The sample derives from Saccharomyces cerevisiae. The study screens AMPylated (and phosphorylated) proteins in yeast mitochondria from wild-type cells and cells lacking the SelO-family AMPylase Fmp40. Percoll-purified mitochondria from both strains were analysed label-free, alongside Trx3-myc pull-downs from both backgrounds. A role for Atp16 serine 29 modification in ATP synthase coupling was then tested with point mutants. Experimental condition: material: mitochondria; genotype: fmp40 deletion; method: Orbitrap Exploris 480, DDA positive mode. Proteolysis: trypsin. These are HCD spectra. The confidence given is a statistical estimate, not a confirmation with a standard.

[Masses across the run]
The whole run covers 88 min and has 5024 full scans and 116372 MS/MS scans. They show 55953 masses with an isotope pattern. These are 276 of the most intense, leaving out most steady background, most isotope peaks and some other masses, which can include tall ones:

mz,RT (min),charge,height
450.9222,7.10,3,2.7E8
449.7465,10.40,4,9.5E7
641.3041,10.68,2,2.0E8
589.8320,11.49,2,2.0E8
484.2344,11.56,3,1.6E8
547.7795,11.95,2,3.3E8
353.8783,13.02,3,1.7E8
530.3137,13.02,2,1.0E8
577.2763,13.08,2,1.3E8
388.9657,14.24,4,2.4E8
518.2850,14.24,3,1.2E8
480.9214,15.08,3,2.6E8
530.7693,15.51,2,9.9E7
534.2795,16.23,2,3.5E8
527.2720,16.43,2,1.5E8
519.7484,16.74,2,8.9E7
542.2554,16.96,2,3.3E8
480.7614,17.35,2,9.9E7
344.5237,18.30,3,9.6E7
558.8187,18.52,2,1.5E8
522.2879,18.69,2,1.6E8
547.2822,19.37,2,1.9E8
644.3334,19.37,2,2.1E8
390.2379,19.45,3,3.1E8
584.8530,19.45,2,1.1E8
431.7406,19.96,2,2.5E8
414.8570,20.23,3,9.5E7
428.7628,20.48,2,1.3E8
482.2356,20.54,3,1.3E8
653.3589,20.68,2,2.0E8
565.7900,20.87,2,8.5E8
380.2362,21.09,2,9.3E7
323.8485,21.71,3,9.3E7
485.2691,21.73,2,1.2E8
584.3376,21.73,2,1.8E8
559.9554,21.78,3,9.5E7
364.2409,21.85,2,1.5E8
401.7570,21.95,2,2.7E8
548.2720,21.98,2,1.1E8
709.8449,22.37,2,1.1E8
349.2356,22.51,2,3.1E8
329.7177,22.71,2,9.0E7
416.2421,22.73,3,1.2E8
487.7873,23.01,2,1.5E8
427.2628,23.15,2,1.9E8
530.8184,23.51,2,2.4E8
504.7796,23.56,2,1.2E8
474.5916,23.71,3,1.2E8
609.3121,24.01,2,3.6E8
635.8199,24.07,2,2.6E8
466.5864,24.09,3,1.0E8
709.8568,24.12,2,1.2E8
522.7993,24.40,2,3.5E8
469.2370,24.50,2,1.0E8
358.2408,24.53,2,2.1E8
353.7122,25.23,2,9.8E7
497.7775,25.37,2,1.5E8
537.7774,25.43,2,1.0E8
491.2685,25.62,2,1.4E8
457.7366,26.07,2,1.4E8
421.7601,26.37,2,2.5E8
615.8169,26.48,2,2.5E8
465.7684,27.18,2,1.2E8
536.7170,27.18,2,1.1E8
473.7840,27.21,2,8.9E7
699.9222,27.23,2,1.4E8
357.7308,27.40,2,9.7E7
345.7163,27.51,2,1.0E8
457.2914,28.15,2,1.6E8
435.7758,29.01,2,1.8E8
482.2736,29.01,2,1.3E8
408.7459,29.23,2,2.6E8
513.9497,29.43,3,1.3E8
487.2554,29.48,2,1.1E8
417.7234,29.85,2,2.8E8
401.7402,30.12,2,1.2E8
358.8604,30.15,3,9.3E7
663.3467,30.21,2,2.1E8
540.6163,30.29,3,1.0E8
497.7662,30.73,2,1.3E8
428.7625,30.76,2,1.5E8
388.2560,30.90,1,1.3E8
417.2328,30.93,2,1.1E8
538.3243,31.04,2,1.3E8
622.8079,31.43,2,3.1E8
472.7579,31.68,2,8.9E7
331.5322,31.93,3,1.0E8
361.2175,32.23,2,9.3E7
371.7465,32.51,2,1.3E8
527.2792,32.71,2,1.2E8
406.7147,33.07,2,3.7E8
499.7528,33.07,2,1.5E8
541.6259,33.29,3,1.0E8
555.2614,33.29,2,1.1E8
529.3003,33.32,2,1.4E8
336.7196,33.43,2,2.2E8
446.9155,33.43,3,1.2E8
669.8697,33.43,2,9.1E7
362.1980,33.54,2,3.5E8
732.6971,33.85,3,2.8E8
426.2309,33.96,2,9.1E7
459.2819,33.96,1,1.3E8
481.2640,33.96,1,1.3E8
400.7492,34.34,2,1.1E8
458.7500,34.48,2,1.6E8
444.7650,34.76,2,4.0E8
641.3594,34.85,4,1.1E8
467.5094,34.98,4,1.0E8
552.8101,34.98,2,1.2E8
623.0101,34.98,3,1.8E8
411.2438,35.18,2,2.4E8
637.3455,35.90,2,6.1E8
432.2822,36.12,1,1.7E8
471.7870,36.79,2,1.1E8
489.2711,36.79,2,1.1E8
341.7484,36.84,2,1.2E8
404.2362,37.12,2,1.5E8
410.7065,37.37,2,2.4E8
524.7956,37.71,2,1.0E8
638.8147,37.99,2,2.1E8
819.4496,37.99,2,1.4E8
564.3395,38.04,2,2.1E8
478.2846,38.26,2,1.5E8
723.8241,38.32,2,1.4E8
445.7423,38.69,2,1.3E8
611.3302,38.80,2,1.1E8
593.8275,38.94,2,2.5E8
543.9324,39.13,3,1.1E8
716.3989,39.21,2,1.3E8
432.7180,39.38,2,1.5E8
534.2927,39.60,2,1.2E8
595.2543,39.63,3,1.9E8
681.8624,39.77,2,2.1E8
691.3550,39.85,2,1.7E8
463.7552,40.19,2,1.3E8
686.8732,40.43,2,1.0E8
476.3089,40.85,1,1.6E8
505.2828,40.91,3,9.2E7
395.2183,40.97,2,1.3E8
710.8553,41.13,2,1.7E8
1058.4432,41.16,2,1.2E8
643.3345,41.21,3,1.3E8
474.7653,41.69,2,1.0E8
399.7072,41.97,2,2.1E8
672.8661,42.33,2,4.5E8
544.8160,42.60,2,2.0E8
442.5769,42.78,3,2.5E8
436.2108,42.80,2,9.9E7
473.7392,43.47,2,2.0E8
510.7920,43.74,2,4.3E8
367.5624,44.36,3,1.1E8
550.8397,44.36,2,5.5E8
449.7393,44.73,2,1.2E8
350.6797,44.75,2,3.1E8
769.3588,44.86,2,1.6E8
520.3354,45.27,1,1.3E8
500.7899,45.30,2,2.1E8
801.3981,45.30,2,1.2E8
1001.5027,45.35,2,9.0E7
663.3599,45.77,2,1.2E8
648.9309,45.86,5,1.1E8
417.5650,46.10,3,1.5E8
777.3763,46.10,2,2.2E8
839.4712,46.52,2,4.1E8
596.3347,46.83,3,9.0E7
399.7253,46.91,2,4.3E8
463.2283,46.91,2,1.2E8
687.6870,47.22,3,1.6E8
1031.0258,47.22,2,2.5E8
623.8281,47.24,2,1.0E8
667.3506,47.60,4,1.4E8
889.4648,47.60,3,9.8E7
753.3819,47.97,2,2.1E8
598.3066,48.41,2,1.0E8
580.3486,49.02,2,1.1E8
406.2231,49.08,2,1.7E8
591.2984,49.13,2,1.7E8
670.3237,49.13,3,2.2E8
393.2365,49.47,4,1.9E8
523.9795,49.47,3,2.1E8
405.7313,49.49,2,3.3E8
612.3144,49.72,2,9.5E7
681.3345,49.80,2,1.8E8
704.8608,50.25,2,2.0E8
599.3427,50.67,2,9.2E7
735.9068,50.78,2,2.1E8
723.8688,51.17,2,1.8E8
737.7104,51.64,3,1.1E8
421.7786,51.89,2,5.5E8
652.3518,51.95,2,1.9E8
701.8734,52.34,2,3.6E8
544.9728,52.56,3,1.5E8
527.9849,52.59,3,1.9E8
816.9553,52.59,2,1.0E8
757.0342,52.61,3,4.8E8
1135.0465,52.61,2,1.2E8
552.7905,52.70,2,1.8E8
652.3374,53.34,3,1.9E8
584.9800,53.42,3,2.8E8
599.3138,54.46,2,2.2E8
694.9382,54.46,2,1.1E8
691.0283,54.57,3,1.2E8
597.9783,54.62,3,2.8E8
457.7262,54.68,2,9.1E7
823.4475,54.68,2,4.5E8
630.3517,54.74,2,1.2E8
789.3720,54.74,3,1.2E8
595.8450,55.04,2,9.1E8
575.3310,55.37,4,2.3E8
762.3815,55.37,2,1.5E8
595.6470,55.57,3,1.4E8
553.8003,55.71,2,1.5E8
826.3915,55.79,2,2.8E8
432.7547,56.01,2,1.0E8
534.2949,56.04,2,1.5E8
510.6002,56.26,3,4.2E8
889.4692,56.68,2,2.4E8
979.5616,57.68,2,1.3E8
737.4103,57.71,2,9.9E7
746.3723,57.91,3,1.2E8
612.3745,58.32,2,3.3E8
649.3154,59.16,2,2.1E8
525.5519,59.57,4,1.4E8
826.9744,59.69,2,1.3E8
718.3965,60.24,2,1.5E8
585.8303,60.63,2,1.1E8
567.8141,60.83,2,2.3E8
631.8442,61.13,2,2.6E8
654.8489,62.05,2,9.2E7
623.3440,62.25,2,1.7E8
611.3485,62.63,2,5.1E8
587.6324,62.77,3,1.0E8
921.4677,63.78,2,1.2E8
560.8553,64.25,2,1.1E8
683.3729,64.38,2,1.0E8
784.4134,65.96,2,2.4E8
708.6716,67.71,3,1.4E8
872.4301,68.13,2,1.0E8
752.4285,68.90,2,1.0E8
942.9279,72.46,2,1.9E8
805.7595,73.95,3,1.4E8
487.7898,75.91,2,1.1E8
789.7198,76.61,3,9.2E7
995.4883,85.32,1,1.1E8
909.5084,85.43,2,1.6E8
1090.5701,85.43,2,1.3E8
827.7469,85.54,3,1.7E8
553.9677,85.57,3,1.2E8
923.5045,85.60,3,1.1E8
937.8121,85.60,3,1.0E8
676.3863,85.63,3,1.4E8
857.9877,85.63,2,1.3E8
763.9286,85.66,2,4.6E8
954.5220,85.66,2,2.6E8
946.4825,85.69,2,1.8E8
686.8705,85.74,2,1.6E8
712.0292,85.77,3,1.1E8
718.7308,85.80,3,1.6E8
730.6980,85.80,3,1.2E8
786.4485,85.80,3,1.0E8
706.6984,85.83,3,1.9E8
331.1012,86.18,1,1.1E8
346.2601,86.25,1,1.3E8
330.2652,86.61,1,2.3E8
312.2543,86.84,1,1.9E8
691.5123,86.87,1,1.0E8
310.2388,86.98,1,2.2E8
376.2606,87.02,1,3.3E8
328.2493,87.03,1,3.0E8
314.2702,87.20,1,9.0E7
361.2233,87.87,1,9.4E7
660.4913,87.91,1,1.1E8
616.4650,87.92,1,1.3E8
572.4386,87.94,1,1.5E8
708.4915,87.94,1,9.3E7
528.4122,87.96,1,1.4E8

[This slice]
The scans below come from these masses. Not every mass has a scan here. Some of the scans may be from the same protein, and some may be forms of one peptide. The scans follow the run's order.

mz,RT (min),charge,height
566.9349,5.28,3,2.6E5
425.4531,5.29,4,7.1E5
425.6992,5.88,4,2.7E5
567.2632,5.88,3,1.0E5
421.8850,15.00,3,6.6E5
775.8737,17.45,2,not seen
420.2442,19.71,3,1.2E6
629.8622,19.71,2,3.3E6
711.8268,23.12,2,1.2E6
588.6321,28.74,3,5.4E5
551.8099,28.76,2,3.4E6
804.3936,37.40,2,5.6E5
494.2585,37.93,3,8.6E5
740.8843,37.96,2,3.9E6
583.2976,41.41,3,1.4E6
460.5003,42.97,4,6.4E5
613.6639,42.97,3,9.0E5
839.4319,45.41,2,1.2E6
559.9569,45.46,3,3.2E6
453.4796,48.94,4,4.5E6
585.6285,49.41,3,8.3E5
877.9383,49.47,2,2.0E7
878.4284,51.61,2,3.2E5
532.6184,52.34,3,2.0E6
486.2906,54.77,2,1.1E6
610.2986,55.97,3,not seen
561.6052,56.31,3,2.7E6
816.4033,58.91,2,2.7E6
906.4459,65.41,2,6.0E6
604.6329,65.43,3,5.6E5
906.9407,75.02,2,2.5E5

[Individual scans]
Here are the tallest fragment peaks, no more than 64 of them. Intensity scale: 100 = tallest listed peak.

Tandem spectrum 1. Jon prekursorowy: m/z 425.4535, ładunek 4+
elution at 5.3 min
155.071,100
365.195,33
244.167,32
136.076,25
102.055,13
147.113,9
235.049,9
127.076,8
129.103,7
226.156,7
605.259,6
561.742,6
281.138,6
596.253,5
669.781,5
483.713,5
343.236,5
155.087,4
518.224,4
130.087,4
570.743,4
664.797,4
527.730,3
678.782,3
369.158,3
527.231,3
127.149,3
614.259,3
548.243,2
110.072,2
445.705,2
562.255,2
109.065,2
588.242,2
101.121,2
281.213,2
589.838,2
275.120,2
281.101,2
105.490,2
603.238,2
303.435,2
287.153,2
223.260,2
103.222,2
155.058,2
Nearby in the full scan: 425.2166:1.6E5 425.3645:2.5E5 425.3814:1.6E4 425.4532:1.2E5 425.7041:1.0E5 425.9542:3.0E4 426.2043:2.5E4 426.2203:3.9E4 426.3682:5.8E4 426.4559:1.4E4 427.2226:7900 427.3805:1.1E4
Identified fragments:
  147.11 y1 +K
  244.17 y2 +P
  343.24 y3 +V
  483.71 b7++
  527.23 b8++ +S
  570.74 b9++ +S
  614.26 b10++ +S
  678.78 b11++ +E
  518.22 b13+++ +VP
  129.10 y1-H2O
  130.09 y1-NH3
  226.16 y2-H2O
  561.74 b9-H2O++
  605.26 b10-H2O++
  669.78 b11-H2O++
  102.06 imm E
  110.07 imm H
  136.08 imm Y
  527.73 b8++ isotope
Top hit: YNEHRHESSSEVPK
Certainty: 0.99
Protein: Threonine dehydratase, mitochondrial (ILV1, P00927)

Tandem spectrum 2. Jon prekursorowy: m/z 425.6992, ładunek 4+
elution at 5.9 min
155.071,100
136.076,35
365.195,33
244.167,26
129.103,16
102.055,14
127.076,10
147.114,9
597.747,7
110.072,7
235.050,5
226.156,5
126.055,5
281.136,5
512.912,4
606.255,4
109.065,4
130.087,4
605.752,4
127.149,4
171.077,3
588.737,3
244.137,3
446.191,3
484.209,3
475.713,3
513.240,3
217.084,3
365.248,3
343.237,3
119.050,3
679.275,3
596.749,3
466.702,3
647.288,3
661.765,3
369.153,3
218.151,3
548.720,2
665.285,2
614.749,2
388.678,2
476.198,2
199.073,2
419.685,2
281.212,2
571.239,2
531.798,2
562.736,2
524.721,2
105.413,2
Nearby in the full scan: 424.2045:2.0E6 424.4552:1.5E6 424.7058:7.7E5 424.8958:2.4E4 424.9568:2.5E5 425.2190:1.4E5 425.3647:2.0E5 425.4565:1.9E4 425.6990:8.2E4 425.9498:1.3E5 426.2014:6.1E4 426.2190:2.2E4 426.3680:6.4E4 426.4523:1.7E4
Compared with scan 1, the neutral mass is about 0.98 Da heavier. Recurring here: scan 1's y1, y2 and y3. Moved by the same mass, divided by the ion's charge: scan 1's b7++ to 484.21, b9++ to 571.24, b10++ to 614.75, b11++ to 679.28.
Identified fragments:
  147.11 y1 +K
  244.17 y2 +P
  343.24 y3 +V
  512.91 y13+++
  419.69 b6++
  484.21 b7++ +E
  571.24 b9++ +SS
  614.75 b10++ +S
  679.28 b11++ +E
  129.10 y1-H2O
  130.09 y1-NH3
  226.16 y2-H2O
  605.75 b10-H2O++
  102.06 imm E
  110.07 imm H
  136.08 imm Y
  606.26 b10-H2O++ isotope
Top hit: YN(+0.98)EHRHESSSEVPK
Certainty: 0.90
Protein: Threonine dehydratase, mitochondrial (ILV1, P00927)

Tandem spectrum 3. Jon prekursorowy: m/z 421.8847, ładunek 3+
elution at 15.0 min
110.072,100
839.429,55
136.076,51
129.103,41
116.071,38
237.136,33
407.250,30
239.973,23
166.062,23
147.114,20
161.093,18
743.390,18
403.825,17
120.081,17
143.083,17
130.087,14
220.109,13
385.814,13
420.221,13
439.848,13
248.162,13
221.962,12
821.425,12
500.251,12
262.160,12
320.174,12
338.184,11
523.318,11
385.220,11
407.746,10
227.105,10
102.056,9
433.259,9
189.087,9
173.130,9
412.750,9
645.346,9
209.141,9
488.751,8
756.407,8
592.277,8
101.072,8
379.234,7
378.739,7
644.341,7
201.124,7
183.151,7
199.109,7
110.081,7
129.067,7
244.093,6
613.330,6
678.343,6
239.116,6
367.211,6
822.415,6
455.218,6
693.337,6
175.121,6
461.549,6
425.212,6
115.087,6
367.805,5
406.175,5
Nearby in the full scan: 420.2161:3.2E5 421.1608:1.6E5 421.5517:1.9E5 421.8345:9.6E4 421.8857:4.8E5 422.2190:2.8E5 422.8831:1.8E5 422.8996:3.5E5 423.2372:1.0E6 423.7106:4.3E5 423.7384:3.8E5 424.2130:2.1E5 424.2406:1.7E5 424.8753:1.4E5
Identified fragments:
  147.11 y1 +K
  248.16 y2 +T
  385.22 y3 +H
  500.25 y4 +D
  613.33 y5 +I
  839.43 y7 +PE
  420.22 y7++
  488.75 y8++ +H
  189.09 b2 +ST
  425.21 b4 +VH
  129.10 y1-H2O
  130.09 y1-NH3
  116.07 y2-NH3++
  367.21 y3-H2O
  821.43 y7-H2O
  822.42 y7-NH3
  161.09 a2
  320.17 TVH-H2O internal
  338.18 TVH internal
  455.22 PEID internal
  592.28 PEIDH internal
  102.06 imm E
  110.07 imm H
Top hit: STVHPEIDHTK
Certainty: 0.99
Protein: Threonine dehydratase, mitochondrial (ILV1, P00927)

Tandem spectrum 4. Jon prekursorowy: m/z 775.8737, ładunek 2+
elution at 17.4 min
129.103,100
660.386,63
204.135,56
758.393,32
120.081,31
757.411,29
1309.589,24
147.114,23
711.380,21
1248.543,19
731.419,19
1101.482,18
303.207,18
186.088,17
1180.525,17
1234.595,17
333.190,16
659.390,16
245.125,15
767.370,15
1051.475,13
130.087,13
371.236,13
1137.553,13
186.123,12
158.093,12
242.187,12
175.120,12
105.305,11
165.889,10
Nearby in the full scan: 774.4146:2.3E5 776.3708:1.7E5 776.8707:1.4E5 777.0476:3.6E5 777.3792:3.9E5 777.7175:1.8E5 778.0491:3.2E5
Identified fragments:
  147.11 y1 +K
  204.14 y2 +G
  303.21 y3 +V
  1051.48 y9
  1180.53 y10 +E
  1309.59 y11 +E
  242.19 b2 +KI
  371.24 b3 +E
  1101.48 b9
  1248.54 b10 +F
  129.10 y1-H2O
  130.09 y1-NH3
  767.37 precursor-NH3++
  120.08 imm F
Top hit: KIEEDQDQDFVGK
Certainty: 0.99
Protein: ABC1 family protein YPL109C, mitochondrial (YPL109C, Q02981)

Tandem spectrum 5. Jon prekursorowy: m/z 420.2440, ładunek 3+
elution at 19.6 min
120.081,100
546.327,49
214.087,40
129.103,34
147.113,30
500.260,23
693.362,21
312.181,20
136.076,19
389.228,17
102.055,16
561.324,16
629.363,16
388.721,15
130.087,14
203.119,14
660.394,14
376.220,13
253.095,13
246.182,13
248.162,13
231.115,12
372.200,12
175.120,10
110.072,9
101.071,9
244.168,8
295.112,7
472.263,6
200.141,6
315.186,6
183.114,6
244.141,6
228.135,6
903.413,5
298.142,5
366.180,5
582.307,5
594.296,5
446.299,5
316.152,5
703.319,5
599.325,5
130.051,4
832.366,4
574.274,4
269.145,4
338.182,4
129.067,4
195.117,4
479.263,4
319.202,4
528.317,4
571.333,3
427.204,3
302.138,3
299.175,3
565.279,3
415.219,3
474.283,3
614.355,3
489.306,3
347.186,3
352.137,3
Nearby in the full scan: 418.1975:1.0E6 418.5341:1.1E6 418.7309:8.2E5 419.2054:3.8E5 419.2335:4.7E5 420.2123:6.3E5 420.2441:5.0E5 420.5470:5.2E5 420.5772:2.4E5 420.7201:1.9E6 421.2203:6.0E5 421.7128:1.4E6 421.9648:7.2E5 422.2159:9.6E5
Identified fragments:
  147.11 y1 +K
  246.18 y2 +V
  446.30 y4 +SL
  561.32 y5 +D
  660.39 y6 +V
  244.14 b2 +RS
  372.20 b3 +Q
  500.26 b4 +Q
  599.33 b5 +V
  129.10 y1-H2O
  130.09 y1-NH3
  582.31 b5-NH3
  472.26 a4
  571.33 a5
  101.07 imm Q
Top hit: RSQQVVDSLVK
Certainty: 0.99
Protein: Uncharacterized protein YBL059W (YBL059W, P34224)
Probable second peptide in the scan: KNLAEEFDHR [z=3] - y1 175.12, y2 312.18, y3 427.20, y4 574.27, y5 703.32, y6 832.37

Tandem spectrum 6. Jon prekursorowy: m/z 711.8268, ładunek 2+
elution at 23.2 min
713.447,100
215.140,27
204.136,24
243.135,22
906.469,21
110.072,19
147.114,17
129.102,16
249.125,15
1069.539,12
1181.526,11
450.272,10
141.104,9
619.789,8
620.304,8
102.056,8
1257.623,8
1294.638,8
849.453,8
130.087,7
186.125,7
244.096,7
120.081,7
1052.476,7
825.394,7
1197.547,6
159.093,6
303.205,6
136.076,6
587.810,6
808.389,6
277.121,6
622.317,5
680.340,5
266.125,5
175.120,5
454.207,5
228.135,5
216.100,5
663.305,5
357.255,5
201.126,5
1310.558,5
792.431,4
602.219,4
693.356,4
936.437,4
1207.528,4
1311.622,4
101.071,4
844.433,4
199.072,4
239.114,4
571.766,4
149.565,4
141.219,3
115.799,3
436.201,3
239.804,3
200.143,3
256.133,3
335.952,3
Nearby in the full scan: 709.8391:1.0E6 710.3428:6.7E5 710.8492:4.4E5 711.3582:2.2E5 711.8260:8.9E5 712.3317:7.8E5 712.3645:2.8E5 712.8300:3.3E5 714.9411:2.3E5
Relative to scan 4, the neutral mass is about 128.09 Da lighter. Shared peaks include scan 4's y1, y2 and y3. Shifted by that mass: scan 4's b3 to 243.14 (b2 here).
Identified fragments:
  147.11 y1 +K
  204.14 y2 +G
  303.21 y3 +V
  450.27 y4 +F
  693.36 y6 +QD
  808.39 y7 +D
  936.44 y8 +Q
  243.14 b2 +IE
  129.10 y1-H2O
  130.09 y1-NH3
  186.13 y2-H2O
  215.14 a2
  101.07 imm Q
  102.06 imm E
  120.08 imm F
Top hit: IEEDQDQDFVGK
Certainty: 0.99
Protein: ABC1 family protein YPL109C, mitochondrial (YPL109C, Q02981)

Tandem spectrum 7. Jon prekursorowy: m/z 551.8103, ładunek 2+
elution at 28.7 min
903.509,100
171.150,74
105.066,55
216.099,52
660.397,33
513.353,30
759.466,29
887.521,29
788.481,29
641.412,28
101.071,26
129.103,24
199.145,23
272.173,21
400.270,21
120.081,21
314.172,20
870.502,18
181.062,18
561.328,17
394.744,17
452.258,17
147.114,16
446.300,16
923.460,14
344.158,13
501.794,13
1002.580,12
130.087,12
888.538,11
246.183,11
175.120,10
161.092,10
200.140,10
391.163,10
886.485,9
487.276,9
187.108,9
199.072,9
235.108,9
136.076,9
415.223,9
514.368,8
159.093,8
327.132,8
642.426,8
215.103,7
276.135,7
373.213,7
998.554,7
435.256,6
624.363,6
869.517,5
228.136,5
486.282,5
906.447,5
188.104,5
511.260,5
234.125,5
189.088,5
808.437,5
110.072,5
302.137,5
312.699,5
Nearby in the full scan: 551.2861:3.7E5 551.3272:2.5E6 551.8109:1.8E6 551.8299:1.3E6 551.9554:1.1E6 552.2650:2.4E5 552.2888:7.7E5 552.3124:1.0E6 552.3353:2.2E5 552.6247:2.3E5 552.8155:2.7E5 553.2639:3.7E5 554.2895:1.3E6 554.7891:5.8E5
Relative to scan 5, the neutral mass is about 156.10 Da lighter. Recurring here: that scan's y1, y2, y4, y5 and y6. Shifted by that mass: that scan's b3 to 216.10 (b2 here), b4 to 344.16 (b3 here).
Identified fragments:
  147.11 y1 +K
  246.18 y2 +V
  446.30 y4 +SL
  561.33 y5 +D
  660.40 y6 +V
  759.47 y7 +V
  887.52 y8 +Q
  216.10 b2 +SQ
  344.16 b3 +Q
  129.10 y1-H2O
  130.09 y1-NH3
  869.52 y8-H2O
  870.50 y8-NH3
  435.26 y8-H2O++
  998.55 y9-NH3
  199.07 b2-NH3
  327.13 b3-NH3
  188.10 a2
  302.14 VDS internal
  314.17 VVD internal
  415.22 VDSL internal
  101.07 imm Q
Top hit: SQQVVDSLVK
Certainty: 0.99
Protein: Uncharacterized protein YBL059W (YBL059W, P34224)

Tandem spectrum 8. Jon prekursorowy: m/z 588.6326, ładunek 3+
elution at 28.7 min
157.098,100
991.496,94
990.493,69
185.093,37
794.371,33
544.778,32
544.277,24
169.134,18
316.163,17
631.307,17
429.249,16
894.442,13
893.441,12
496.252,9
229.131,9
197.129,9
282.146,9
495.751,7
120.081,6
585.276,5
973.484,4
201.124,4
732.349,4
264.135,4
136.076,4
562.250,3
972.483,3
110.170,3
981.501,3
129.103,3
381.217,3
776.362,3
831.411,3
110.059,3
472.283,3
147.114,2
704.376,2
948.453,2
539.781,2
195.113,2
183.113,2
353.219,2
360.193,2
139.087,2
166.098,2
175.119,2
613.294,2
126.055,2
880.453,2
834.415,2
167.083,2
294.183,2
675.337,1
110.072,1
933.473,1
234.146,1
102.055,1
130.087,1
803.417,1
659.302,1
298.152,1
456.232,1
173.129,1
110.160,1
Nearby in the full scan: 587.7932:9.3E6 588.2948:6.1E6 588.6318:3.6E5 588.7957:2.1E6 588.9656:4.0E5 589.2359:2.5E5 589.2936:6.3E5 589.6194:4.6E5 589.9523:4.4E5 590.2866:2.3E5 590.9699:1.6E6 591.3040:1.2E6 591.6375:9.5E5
Identified fragments: none
Top hit: no peptide assigned

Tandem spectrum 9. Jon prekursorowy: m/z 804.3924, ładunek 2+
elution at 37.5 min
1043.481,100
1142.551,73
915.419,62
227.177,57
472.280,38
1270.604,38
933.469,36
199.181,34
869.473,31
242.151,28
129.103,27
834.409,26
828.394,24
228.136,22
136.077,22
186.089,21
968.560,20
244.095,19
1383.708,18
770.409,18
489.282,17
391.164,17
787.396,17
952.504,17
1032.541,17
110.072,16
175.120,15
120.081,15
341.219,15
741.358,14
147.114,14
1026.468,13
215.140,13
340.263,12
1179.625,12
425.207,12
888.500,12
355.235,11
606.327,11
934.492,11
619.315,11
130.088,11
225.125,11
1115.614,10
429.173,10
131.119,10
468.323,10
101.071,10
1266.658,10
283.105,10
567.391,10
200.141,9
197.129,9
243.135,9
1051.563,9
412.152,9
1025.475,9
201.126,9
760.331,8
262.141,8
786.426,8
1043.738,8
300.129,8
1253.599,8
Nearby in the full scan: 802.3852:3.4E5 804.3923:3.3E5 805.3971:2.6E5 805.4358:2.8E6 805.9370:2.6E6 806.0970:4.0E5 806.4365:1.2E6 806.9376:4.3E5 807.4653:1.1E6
Identified fragments:
  147.11 y1 +K
  262.14 y2 +D
  472.28 y4 +PL
  619.32 y5 +M(+15.99)
  834.41 y7 +TN
  933.47 y8 +V
  1032.54 y9 +V
  1179.63 y10 +F
  186.09 b2 +AN
  300.13 b3 +N
  429.17 b4 +E
  129.10 y1-H2O
  130.09 y1-NH3
  770.41 y7-CH4SO
  869.47 y8-CH4SO
  1115.61 y10-CH4SO
  283.11 b3-NH3
  412.15 b4-NH3
  391.16 NEF internal
  120.08 imm F
Top hit: ANNEFVVTNM(+15.99)PLDK
Certainty: 0.99
Protein: Uncharacterized protein YBL059W (YBL059W, P34224)

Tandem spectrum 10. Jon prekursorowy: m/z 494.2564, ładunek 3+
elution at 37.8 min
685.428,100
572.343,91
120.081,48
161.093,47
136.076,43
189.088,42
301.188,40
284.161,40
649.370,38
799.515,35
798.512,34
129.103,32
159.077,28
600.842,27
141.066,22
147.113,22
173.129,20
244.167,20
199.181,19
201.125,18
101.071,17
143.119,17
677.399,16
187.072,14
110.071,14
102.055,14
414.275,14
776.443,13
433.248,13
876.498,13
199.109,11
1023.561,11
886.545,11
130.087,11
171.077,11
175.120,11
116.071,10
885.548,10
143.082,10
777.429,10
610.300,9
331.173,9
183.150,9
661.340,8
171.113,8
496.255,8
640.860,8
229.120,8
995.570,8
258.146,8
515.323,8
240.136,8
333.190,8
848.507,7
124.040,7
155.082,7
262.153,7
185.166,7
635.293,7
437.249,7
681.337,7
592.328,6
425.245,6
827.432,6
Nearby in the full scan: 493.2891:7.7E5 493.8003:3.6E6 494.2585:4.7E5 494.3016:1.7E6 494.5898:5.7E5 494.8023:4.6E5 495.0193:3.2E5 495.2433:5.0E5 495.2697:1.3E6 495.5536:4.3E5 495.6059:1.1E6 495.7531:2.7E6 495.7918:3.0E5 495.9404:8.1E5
Identified fragments:
  175.12 y1 +R
  262.15 y2 +S
  333.19 y3 +A
  496.26 y4 +Y
  610.30 y5 +N
  681.34 y6 +A
  101.07 imm Q
  120.08 imm F
  136.08 imm Y
Top hit: VPLNTFQANYASR
Certainty: 0.90
Protein: Uncharacterized protein YBL059W (YBL059W, P34224)

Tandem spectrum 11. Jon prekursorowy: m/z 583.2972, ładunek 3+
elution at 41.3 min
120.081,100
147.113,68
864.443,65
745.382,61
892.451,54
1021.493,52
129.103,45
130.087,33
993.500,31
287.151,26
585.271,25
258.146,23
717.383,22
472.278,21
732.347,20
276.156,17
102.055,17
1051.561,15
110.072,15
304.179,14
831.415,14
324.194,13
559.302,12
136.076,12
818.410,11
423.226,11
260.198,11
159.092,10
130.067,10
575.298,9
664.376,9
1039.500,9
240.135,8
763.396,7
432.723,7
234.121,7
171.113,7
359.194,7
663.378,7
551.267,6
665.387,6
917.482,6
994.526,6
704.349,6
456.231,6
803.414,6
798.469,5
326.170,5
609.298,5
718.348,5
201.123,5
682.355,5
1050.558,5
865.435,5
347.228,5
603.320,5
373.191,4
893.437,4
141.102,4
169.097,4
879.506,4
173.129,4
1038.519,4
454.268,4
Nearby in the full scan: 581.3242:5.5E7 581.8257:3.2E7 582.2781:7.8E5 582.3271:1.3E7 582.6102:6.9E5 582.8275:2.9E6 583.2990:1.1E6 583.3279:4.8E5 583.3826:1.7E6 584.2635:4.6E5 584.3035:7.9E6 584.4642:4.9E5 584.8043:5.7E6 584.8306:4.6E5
Identified fragments:
  147.11 y1 +K
  472.28 y4 +PLD
  603.32 y5 +M
  818.41 y7 +TN
  917.48 y8 +V
  456.23 b4
  585.27 b5 +E
  732.35 b6 +F
  831.42 b7 +V
  129.10 y1-H2O
  130.09 y1-NH3
  454.27 y4-H2O
  704.35 a6
  803.41 a7
  326.17 PLD internal
  102.06 imm E
  120.08 imm F
Top hit: RANNEFVVTNMPLDK
Certainty: 0.90
Protein: Uncharacterized protein YBL059W (YBL059W, P34224)

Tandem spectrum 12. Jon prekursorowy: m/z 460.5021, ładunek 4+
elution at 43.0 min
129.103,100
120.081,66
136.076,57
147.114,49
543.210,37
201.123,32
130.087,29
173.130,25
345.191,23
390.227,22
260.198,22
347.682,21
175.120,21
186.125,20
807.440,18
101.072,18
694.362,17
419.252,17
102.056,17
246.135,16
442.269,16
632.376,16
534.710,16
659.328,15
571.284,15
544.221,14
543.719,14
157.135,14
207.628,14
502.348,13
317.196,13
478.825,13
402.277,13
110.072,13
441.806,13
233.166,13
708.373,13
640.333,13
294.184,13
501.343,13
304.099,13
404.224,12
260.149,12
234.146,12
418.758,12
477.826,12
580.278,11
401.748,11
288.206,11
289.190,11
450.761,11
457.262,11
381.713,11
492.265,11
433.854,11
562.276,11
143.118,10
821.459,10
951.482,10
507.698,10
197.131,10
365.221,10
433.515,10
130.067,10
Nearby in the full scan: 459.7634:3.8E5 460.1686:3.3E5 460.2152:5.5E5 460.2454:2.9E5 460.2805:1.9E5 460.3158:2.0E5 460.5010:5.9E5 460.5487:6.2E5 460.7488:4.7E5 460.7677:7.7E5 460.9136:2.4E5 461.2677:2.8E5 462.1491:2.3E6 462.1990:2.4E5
Identified fragments:
  147.11 y1 +K
  294.18 y2 +F
  365.22 y3 +A
  492.27 y8++
  345.19 b3 +SRT
  571.28 b5 +PE
  129.10 y1-H2O
  130.09 y1-NH3
  317.20 a3
  102.06 imm E
  120.08 imm F
Top hit: SRTPETAIDKEVFAFK
Certainty: 0.90
Protein: ABC1 family protein YPL109C, mitochondrial (YPL109C, Q02981)

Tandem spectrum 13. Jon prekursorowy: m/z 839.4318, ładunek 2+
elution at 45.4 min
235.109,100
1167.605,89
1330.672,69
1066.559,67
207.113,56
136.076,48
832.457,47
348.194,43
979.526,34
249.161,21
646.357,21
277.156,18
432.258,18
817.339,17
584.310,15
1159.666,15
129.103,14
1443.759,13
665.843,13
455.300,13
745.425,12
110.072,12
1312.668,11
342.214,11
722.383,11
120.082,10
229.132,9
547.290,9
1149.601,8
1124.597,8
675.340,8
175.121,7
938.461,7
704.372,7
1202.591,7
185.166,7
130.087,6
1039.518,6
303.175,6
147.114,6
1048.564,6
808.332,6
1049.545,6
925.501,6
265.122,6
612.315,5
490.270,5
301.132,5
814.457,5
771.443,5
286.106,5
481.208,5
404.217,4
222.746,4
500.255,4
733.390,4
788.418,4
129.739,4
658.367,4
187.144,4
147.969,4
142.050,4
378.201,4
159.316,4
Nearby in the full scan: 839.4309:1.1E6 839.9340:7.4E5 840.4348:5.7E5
Identified fragments:
  147.11 y1 +K
  432.26 y3 +RE
  547.29 y4 +D
  646.36 y5 +V
  745.43 y6 +V
  832.46 y7 +S
  979.53 y8 +F
  490.27 y8++
  1066.56 y9 +S
  1167.61 y10 +T
  584.31 y10++
  1330.67 y11 +Y
  665.84 y11++
  1443.76 y12 +I
  722.38 y12++
  235.11 b2 +AY
  348.19 b3 +I
  129.10 y1-H2O
  130.09 y1-NH3
  1149.60 y10-H2O
  1312.67 y11-H2O
  207.11 a2
  249.16 YI-CO internal
  265.12 YT internal
  277.16 YI internal
  120.08 imm F
  136.08 imm Y
Top hit: AYIYTSFSVVDREK
Certainty: 0.99
Protein: Threonine dehydratase, mitochondrial (ILV1, P00927)

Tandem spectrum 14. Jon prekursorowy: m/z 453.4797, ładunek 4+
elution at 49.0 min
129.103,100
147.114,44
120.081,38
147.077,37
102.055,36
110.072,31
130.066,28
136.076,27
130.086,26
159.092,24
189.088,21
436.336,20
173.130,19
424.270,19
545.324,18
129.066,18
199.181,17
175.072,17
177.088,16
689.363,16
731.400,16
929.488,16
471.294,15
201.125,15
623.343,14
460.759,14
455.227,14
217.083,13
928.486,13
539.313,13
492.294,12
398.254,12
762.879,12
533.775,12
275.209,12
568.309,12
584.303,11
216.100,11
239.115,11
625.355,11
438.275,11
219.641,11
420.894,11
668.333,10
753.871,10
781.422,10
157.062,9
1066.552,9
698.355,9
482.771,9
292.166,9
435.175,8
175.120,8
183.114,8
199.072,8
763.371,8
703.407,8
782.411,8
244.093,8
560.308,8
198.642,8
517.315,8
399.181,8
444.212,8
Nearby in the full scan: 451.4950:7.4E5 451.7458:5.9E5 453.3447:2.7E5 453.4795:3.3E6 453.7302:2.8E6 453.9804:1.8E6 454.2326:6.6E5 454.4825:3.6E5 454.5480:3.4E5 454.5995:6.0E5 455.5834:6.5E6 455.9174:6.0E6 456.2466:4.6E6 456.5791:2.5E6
Identified fragments:
  147.11 y1 +K
  275.21 y2 +K
  438.28 y3 +Y
  219.64 y3++
  668.33 y5 +DD
  781.42 y6 +I
  928.49 y7 +F
  201.13 b2 +IS
  129.10 y1-H2O
  130.09 y1-NH3
  753.87 y12-NH3++
  183.11 b2-H2O
  173.13 a2
  102.06 imm E
  110.07 imm H
  120.08 imm F
  136.08 imm Y
Top hit: ISSEEVTHFIDDYKK
Certainty: 0.99
Protein: Uncharacterized protein YBL059W (YBL059W, P34224)

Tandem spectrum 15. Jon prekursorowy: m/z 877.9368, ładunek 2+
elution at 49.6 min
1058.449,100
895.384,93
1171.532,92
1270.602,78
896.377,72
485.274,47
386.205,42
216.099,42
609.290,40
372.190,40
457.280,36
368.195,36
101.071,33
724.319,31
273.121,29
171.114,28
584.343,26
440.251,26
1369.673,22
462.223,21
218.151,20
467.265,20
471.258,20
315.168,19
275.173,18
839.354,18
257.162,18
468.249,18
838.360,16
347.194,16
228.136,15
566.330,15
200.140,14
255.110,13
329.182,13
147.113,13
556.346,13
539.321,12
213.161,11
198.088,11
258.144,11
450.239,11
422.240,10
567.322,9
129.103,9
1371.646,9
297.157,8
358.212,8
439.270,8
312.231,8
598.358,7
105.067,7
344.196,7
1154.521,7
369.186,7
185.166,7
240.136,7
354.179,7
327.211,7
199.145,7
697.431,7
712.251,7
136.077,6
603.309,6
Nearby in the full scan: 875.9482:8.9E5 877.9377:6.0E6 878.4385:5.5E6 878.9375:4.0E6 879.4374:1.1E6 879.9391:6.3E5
Identified fragments:
  147.11 y1 +K
  218.15 y2 +A
  347.19 y3 +E
  462.22 y4 +D
  609.29 y5 +F
  724.32 y6 +D
  838.36 y7 +N
  895.38 y8 +G
  1058.45 y9 +Y
  1171.53 y10 +L
  1270.60 y11 +V
  1369.67 y12 +V
  171.11 b2 +LG
  258.14 b3 +S
  386.21 b4 +Q
  485.27 b5 +V
  584.34 b6 +V
  697.43 b7 +L
  129.10 y1-H2O
  200.14 y2-H2O
  329.18 y3-H2O
  240.14 b3-H2O
  368.20 b4-H2O
  467.27 b5-H2O
  468.25 b5-NH3
  566.33 b6-H2O
  567.32 b6-NH3
  358.21 a4
  457.28 a5
  556.35 a6
  185.17 VL-CO internal
  198.09 SQ-H2O internal
  199.15 VV internal
  213.16 VL internal
  216.10 SQ internal
  228.14 QV internal
  255.11 GSQ-H2O internal
  273.12 GSQ internal
  297.16 SQV-H2O internal
  312.23 VVL internal
  315.17 SQV internal
  372.19 GSQV internal
  101.07 imm Q
  136.08 imm Y
Top hit: LGSQVVLYGNDFDEAK
Certainty: 0.99
Protein: Threonine dehydratase, mitochondrial (ILV1, P00927)

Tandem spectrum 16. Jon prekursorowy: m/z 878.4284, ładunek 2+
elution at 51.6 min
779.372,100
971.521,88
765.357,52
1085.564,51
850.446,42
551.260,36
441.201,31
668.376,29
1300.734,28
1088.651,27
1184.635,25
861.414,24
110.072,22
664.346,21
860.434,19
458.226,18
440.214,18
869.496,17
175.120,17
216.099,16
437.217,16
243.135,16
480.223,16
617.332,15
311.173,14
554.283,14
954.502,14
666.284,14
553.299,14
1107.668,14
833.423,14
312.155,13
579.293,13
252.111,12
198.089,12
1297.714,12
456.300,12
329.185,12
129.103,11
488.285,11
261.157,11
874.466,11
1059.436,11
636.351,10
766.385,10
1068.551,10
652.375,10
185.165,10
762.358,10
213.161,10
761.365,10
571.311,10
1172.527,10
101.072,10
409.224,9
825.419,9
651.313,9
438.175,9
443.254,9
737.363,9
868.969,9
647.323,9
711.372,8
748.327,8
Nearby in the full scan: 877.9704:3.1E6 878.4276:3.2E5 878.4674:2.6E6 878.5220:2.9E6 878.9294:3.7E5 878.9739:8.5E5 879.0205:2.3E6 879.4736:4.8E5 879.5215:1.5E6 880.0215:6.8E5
Identified fragments: none
Top hit: no confident match

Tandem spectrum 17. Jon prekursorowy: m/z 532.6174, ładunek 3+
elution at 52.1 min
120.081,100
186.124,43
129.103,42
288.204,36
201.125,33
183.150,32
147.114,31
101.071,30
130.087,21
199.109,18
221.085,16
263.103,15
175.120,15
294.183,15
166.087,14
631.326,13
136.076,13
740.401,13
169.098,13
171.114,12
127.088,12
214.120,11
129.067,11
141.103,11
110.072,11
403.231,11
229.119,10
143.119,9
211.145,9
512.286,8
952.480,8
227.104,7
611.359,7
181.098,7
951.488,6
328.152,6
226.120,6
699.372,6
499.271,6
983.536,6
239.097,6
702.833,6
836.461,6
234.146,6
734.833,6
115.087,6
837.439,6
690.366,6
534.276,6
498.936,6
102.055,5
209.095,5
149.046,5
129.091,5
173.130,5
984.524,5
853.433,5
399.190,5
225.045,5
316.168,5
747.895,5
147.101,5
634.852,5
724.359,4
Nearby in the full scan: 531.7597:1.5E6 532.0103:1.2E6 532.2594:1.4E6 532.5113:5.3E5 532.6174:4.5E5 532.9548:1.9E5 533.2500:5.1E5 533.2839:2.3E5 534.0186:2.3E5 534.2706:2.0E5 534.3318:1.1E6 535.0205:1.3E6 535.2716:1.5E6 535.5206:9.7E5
Identified fragments:
  147.11 y1 +K
  294.18 y2 +F
  512.29 y4 +FA
  611.36 y5 +V
  740.40 y6 +E
  634.85 y11++
  699.37 y12++ +E
  747.90 y13++ +P
  498.94 y13+++
  199.11 b2 +TP
  328.15 b3 +E
  129.10 y1-H2O
  130.09 y1-NH3
  690.37 y12-H2O++
  181.10 b2-H2O
  171.11 a2
  399.19 PETA internal
  102.06 imm E
  120.08 imm F
  499.27 y13+++ isotope
Top hit: TPETAIDKEVFAFK
Certainty: 0.99
Protein: ABC1 family protein YPL109C, mitochondrial (YPL109C, Q02981)

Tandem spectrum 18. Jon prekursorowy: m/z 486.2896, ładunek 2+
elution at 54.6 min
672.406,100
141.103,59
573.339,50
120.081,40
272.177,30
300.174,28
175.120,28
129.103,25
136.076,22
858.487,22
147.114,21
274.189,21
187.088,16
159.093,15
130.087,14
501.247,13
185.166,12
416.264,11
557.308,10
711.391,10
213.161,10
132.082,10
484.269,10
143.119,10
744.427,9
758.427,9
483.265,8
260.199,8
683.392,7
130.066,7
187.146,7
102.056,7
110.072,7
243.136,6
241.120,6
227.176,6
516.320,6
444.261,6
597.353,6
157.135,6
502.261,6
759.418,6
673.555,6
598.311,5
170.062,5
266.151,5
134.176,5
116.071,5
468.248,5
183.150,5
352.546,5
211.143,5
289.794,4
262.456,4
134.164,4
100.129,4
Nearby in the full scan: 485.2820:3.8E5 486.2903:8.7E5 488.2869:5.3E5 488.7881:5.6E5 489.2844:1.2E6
Identified fragments:
  175.12 y1 +R
  274.19 y2 +V
  516.32 y4 +LE
  573.34 y5 +G
  672.41 y6 +V
  858.49 y7 +W
  300.17 b2 +IW
  272.18 a2
  102.06 imm E
  159.09 imm W
Top hit: IWVGLEVR
Certainty: 0.99
Protein: ABC1 family protein YPL109C, mitochondrial (YPL109C, Q02981)

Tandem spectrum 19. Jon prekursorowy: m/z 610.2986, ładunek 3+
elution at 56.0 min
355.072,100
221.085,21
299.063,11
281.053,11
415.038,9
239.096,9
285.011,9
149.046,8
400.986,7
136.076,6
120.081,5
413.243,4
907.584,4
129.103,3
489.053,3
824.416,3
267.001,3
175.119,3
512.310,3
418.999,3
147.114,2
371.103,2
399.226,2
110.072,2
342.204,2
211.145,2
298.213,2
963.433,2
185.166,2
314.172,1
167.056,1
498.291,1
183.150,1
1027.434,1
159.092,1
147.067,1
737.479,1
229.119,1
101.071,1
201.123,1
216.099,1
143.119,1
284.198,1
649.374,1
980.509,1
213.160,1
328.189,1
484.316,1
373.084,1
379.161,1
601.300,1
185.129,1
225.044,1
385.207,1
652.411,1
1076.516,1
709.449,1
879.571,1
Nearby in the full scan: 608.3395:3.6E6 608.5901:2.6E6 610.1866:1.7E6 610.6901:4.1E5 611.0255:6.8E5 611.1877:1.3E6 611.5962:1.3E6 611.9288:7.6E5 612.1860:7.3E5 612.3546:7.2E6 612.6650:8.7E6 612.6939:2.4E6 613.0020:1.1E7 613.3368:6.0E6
Identified fragments: none
Top hit: unidentified

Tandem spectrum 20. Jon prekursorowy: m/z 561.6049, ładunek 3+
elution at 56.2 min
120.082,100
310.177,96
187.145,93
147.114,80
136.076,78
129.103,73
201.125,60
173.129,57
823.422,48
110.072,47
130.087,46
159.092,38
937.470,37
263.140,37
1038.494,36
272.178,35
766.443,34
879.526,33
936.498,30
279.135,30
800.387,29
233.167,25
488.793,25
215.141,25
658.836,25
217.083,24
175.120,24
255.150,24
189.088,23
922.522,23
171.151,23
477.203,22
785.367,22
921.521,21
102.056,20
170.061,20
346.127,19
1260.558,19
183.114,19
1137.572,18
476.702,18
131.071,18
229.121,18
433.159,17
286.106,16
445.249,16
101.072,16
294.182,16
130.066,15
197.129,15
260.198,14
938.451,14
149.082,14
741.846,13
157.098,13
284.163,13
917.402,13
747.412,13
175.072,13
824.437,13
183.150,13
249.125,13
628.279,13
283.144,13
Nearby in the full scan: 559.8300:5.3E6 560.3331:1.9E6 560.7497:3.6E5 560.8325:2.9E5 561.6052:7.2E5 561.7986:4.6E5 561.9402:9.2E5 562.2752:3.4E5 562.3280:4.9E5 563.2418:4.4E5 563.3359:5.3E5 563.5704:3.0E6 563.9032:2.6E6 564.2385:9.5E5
Relative to scan 14, this peptide measures about 128.10 Da lighter. Shared peaks include that scan's b2 and y1. Shifted by that mass: that scan's y3 to 310.18 (y2 here), y7 to 800.39 (y6 here).
Identified fragments:
  147.11 y1 +K
  310.18 y2 +Y
  800.39 y6
  1038.49 y8 +TH
  1137.57 y9 +V
  741.85 y12++ +SEE
  785.37 y13++ +S
  201.13 b2 +IS
  129.10 y1-H2O
  130.09 y1-NH3
  183.11 b2-H2O
  173.13 a2
  346.13 SEE internal
  433.16 SSEE internal
  102.06 imm E
  110.07 imm H
  120.08 imm F
  136.08 imm Y
Top hit: ISSEEVTHFIDDYK
Certainty: 0.99
Protein: Uncharacterized protein YBL059W (YBL059W, P34224)

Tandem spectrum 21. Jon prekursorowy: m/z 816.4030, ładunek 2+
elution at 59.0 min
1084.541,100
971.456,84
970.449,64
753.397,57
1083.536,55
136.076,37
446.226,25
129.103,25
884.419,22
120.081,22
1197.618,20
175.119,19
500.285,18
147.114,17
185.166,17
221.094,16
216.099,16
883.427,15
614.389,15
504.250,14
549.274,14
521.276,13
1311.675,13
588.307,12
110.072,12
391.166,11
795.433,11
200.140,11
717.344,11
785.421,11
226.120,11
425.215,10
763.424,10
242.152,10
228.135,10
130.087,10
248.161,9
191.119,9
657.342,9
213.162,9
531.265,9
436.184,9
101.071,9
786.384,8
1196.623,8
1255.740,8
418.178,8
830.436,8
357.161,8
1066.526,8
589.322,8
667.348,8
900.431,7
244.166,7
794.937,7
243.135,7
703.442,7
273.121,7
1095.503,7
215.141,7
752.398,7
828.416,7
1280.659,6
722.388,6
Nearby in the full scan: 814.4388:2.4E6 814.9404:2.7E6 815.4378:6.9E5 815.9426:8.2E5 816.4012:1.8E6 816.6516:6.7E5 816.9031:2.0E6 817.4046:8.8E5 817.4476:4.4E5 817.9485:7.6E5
Identified fragments:
  175.12 y1 +R
  425.22 y3 +SY
  667.35 y5 +LE
  883.43 y7 +SE
  970.45 y8 +S
  1083.54 y9 +I
  1196.62 y10 +I
  221.09 b2 +YG
  436.18 b4 +TN
  549.27 b5 +I
  1066.53 y9-NH3
  418.18 b4-H2O
  531.27 b5-H2O
  521.28 a5
  273.12 GTN internal
  136.08 imm Y
Top hit: YGTNIISSELESYR
Certainty: 0.99
Protein: ABC1 family protein YPL109C, mitochondrial (YPL109C, Q02981)

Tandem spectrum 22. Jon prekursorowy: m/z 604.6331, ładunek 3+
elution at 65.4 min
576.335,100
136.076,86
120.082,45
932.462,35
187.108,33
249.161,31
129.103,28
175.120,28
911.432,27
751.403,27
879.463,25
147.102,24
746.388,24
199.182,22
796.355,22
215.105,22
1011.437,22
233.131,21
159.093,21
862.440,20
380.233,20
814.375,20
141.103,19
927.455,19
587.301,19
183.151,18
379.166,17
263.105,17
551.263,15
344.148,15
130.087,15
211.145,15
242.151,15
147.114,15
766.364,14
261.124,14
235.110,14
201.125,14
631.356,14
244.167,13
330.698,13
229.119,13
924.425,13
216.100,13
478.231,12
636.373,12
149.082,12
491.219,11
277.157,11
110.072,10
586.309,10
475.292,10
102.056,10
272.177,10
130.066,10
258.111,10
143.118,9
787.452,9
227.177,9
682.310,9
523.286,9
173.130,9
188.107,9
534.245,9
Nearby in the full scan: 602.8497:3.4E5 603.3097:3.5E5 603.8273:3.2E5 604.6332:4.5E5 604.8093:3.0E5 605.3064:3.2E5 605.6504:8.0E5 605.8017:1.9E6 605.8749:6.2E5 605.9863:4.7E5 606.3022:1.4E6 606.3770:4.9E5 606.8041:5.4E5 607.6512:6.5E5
Identified fragments:
  175.12 y1 +R
  551.26 y4 +NFD
  682.31 y5 +M
  796.36 y6 +N
  924.43 y8 +GA
  1011.44 y9 +S
  216.10 b2 +NT
  379.17 b3 +Y
  478.23 b4 +V
  534.25 y4-NH3
  188.11 a2
  120.08 imm F
  136.08 imm Y
Top hit: NTYVPILSGANMNFDR
Certainty: 0.99
Protein: Threonine dehydratase, mitochondrial (ILV1, P00927)

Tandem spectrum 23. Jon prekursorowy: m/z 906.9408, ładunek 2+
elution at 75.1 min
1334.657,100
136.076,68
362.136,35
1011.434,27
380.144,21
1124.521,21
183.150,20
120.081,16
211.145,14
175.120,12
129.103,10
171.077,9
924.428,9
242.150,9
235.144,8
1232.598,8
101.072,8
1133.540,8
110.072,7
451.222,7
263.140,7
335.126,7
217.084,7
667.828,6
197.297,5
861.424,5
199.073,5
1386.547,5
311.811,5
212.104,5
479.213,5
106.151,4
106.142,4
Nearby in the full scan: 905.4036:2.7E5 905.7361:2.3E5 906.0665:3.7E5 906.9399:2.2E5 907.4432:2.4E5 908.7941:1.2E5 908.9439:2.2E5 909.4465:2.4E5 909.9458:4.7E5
Relative to scan 22, this peptide measures about 0.99 Da heavier. Recurring here: that scan's y1 and y9. Shifted by that mass: that scan's b2 to 217.08, b4 to 479.21.
Identified fragments:
  175.12 y1 +R
  1011.43 y9
  1124.52 y10 +L
  1334.66 y12 +PI
  667.83 y12++
  217.08 b2 +N(+0.98)T
  380.14 b3 +Y
  479.21 b4 +V
  199.07 b2-H2O
  362.14 b3-H2O
  451.22 a4
  183.15 PI-CO internal
  211.15 PI internal
  235.14 YV-CO internal
  263.14 YV internal
  120.08 imm F
  136.08 imm Y
Top hit: N(+0.98)TYVPILSGANMNFDR
Certainty: 0.90
Protein: Threonine dehydratase, mitochondrial (ILV1, P00927)

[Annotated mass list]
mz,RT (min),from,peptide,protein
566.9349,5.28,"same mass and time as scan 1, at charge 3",YNEHRHESSSEVPK,ILV1
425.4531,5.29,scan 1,YNEHRHESSSEVPK,ILV1
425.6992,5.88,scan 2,YN(+0.98)EHRHESSSEVPK,ILV1
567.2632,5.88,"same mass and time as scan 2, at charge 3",YN(+0.98)EHRHESSSEVPK,ILV1
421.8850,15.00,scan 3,STVHPEIDHTK,ILV1
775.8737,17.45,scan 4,KIEEDQDQDFVGK,YPL109C
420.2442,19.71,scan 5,RSQQVVDSLVK,YBL059W
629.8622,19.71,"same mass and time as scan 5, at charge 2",RSQQVVDSLVK,YBL059W
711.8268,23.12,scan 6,IEEDQDQDFVGK,YPL109C
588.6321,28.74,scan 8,unknown,-
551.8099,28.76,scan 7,SQQVVDSLVK,YBL059W
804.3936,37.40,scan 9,ANNEFVVTNM(+15.99)PLDK,YBL059W
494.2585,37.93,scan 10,VPLNTFQANYASR,YBL059W
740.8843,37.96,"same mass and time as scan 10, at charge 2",VPLNTFQANYASR,YBL059W
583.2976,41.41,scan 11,RANNEFVVTNMPLDK,YBL059W
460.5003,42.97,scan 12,SRTPETAIDKEVFAFK,YPL109C
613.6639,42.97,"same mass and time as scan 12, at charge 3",SRTPETAIDKEVFAFK,YPL109C
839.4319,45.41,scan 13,AYIYTSFSVVDREK,ILV1
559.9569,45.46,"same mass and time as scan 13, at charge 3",AYIYTSFSVVDREK,ILV1
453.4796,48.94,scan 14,ISSEEVTHFIDDYKK,YBL059W
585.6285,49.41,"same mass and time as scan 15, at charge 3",LGSQVVLYGNDFDEAK,ILV1
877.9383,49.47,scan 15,LGSQVVLYGNDFDEAK,ILV1
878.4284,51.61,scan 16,unknown,-
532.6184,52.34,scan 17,TPETAIDKEVFAFK,YPL109C
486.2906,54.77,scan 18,IWVGLEVR,YPL109C
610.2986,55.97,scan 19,unknown,-
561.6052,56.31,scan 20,ISSEEVTHFIDDYK,YBL059W
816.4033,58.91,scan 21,YGTNIISSELESYR,YPL109C
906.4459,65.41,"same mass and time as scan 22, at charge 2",NTYVPILSGANMNFDR,ILV1
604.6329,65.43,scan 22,NTYVPILSGANMNFDR,ILV1
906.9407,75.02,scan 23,N(+0.98)TYVPILSGANMNFDR,ILV1

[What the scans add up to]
- Scans 1, 2, 3, 13, 15, 22 and 23: 5 peptides of Threonine dehydratase, mitochondrial (ILV1, P00927). These scans cover residues 171-186, 351-377 and 425-452 of its 576 residues.
- Scans 4, 6, 12, 17, 18 and 21: 6 peptides of ABC1 family protein YPL109C, mitochondrial (YPL109C, Q02981). These scans cover residues 428-441, 449-461, 515-530 and 627-634 of its 657 residues.
- Scans 5, 7, 9, 10, 11, 14 and 20: 7 peptides of Uncharacterized protein YBL059W (YBL059W, P34224). These scans cover residues 50-64, 96-108 and 160-185 of its 193 residues.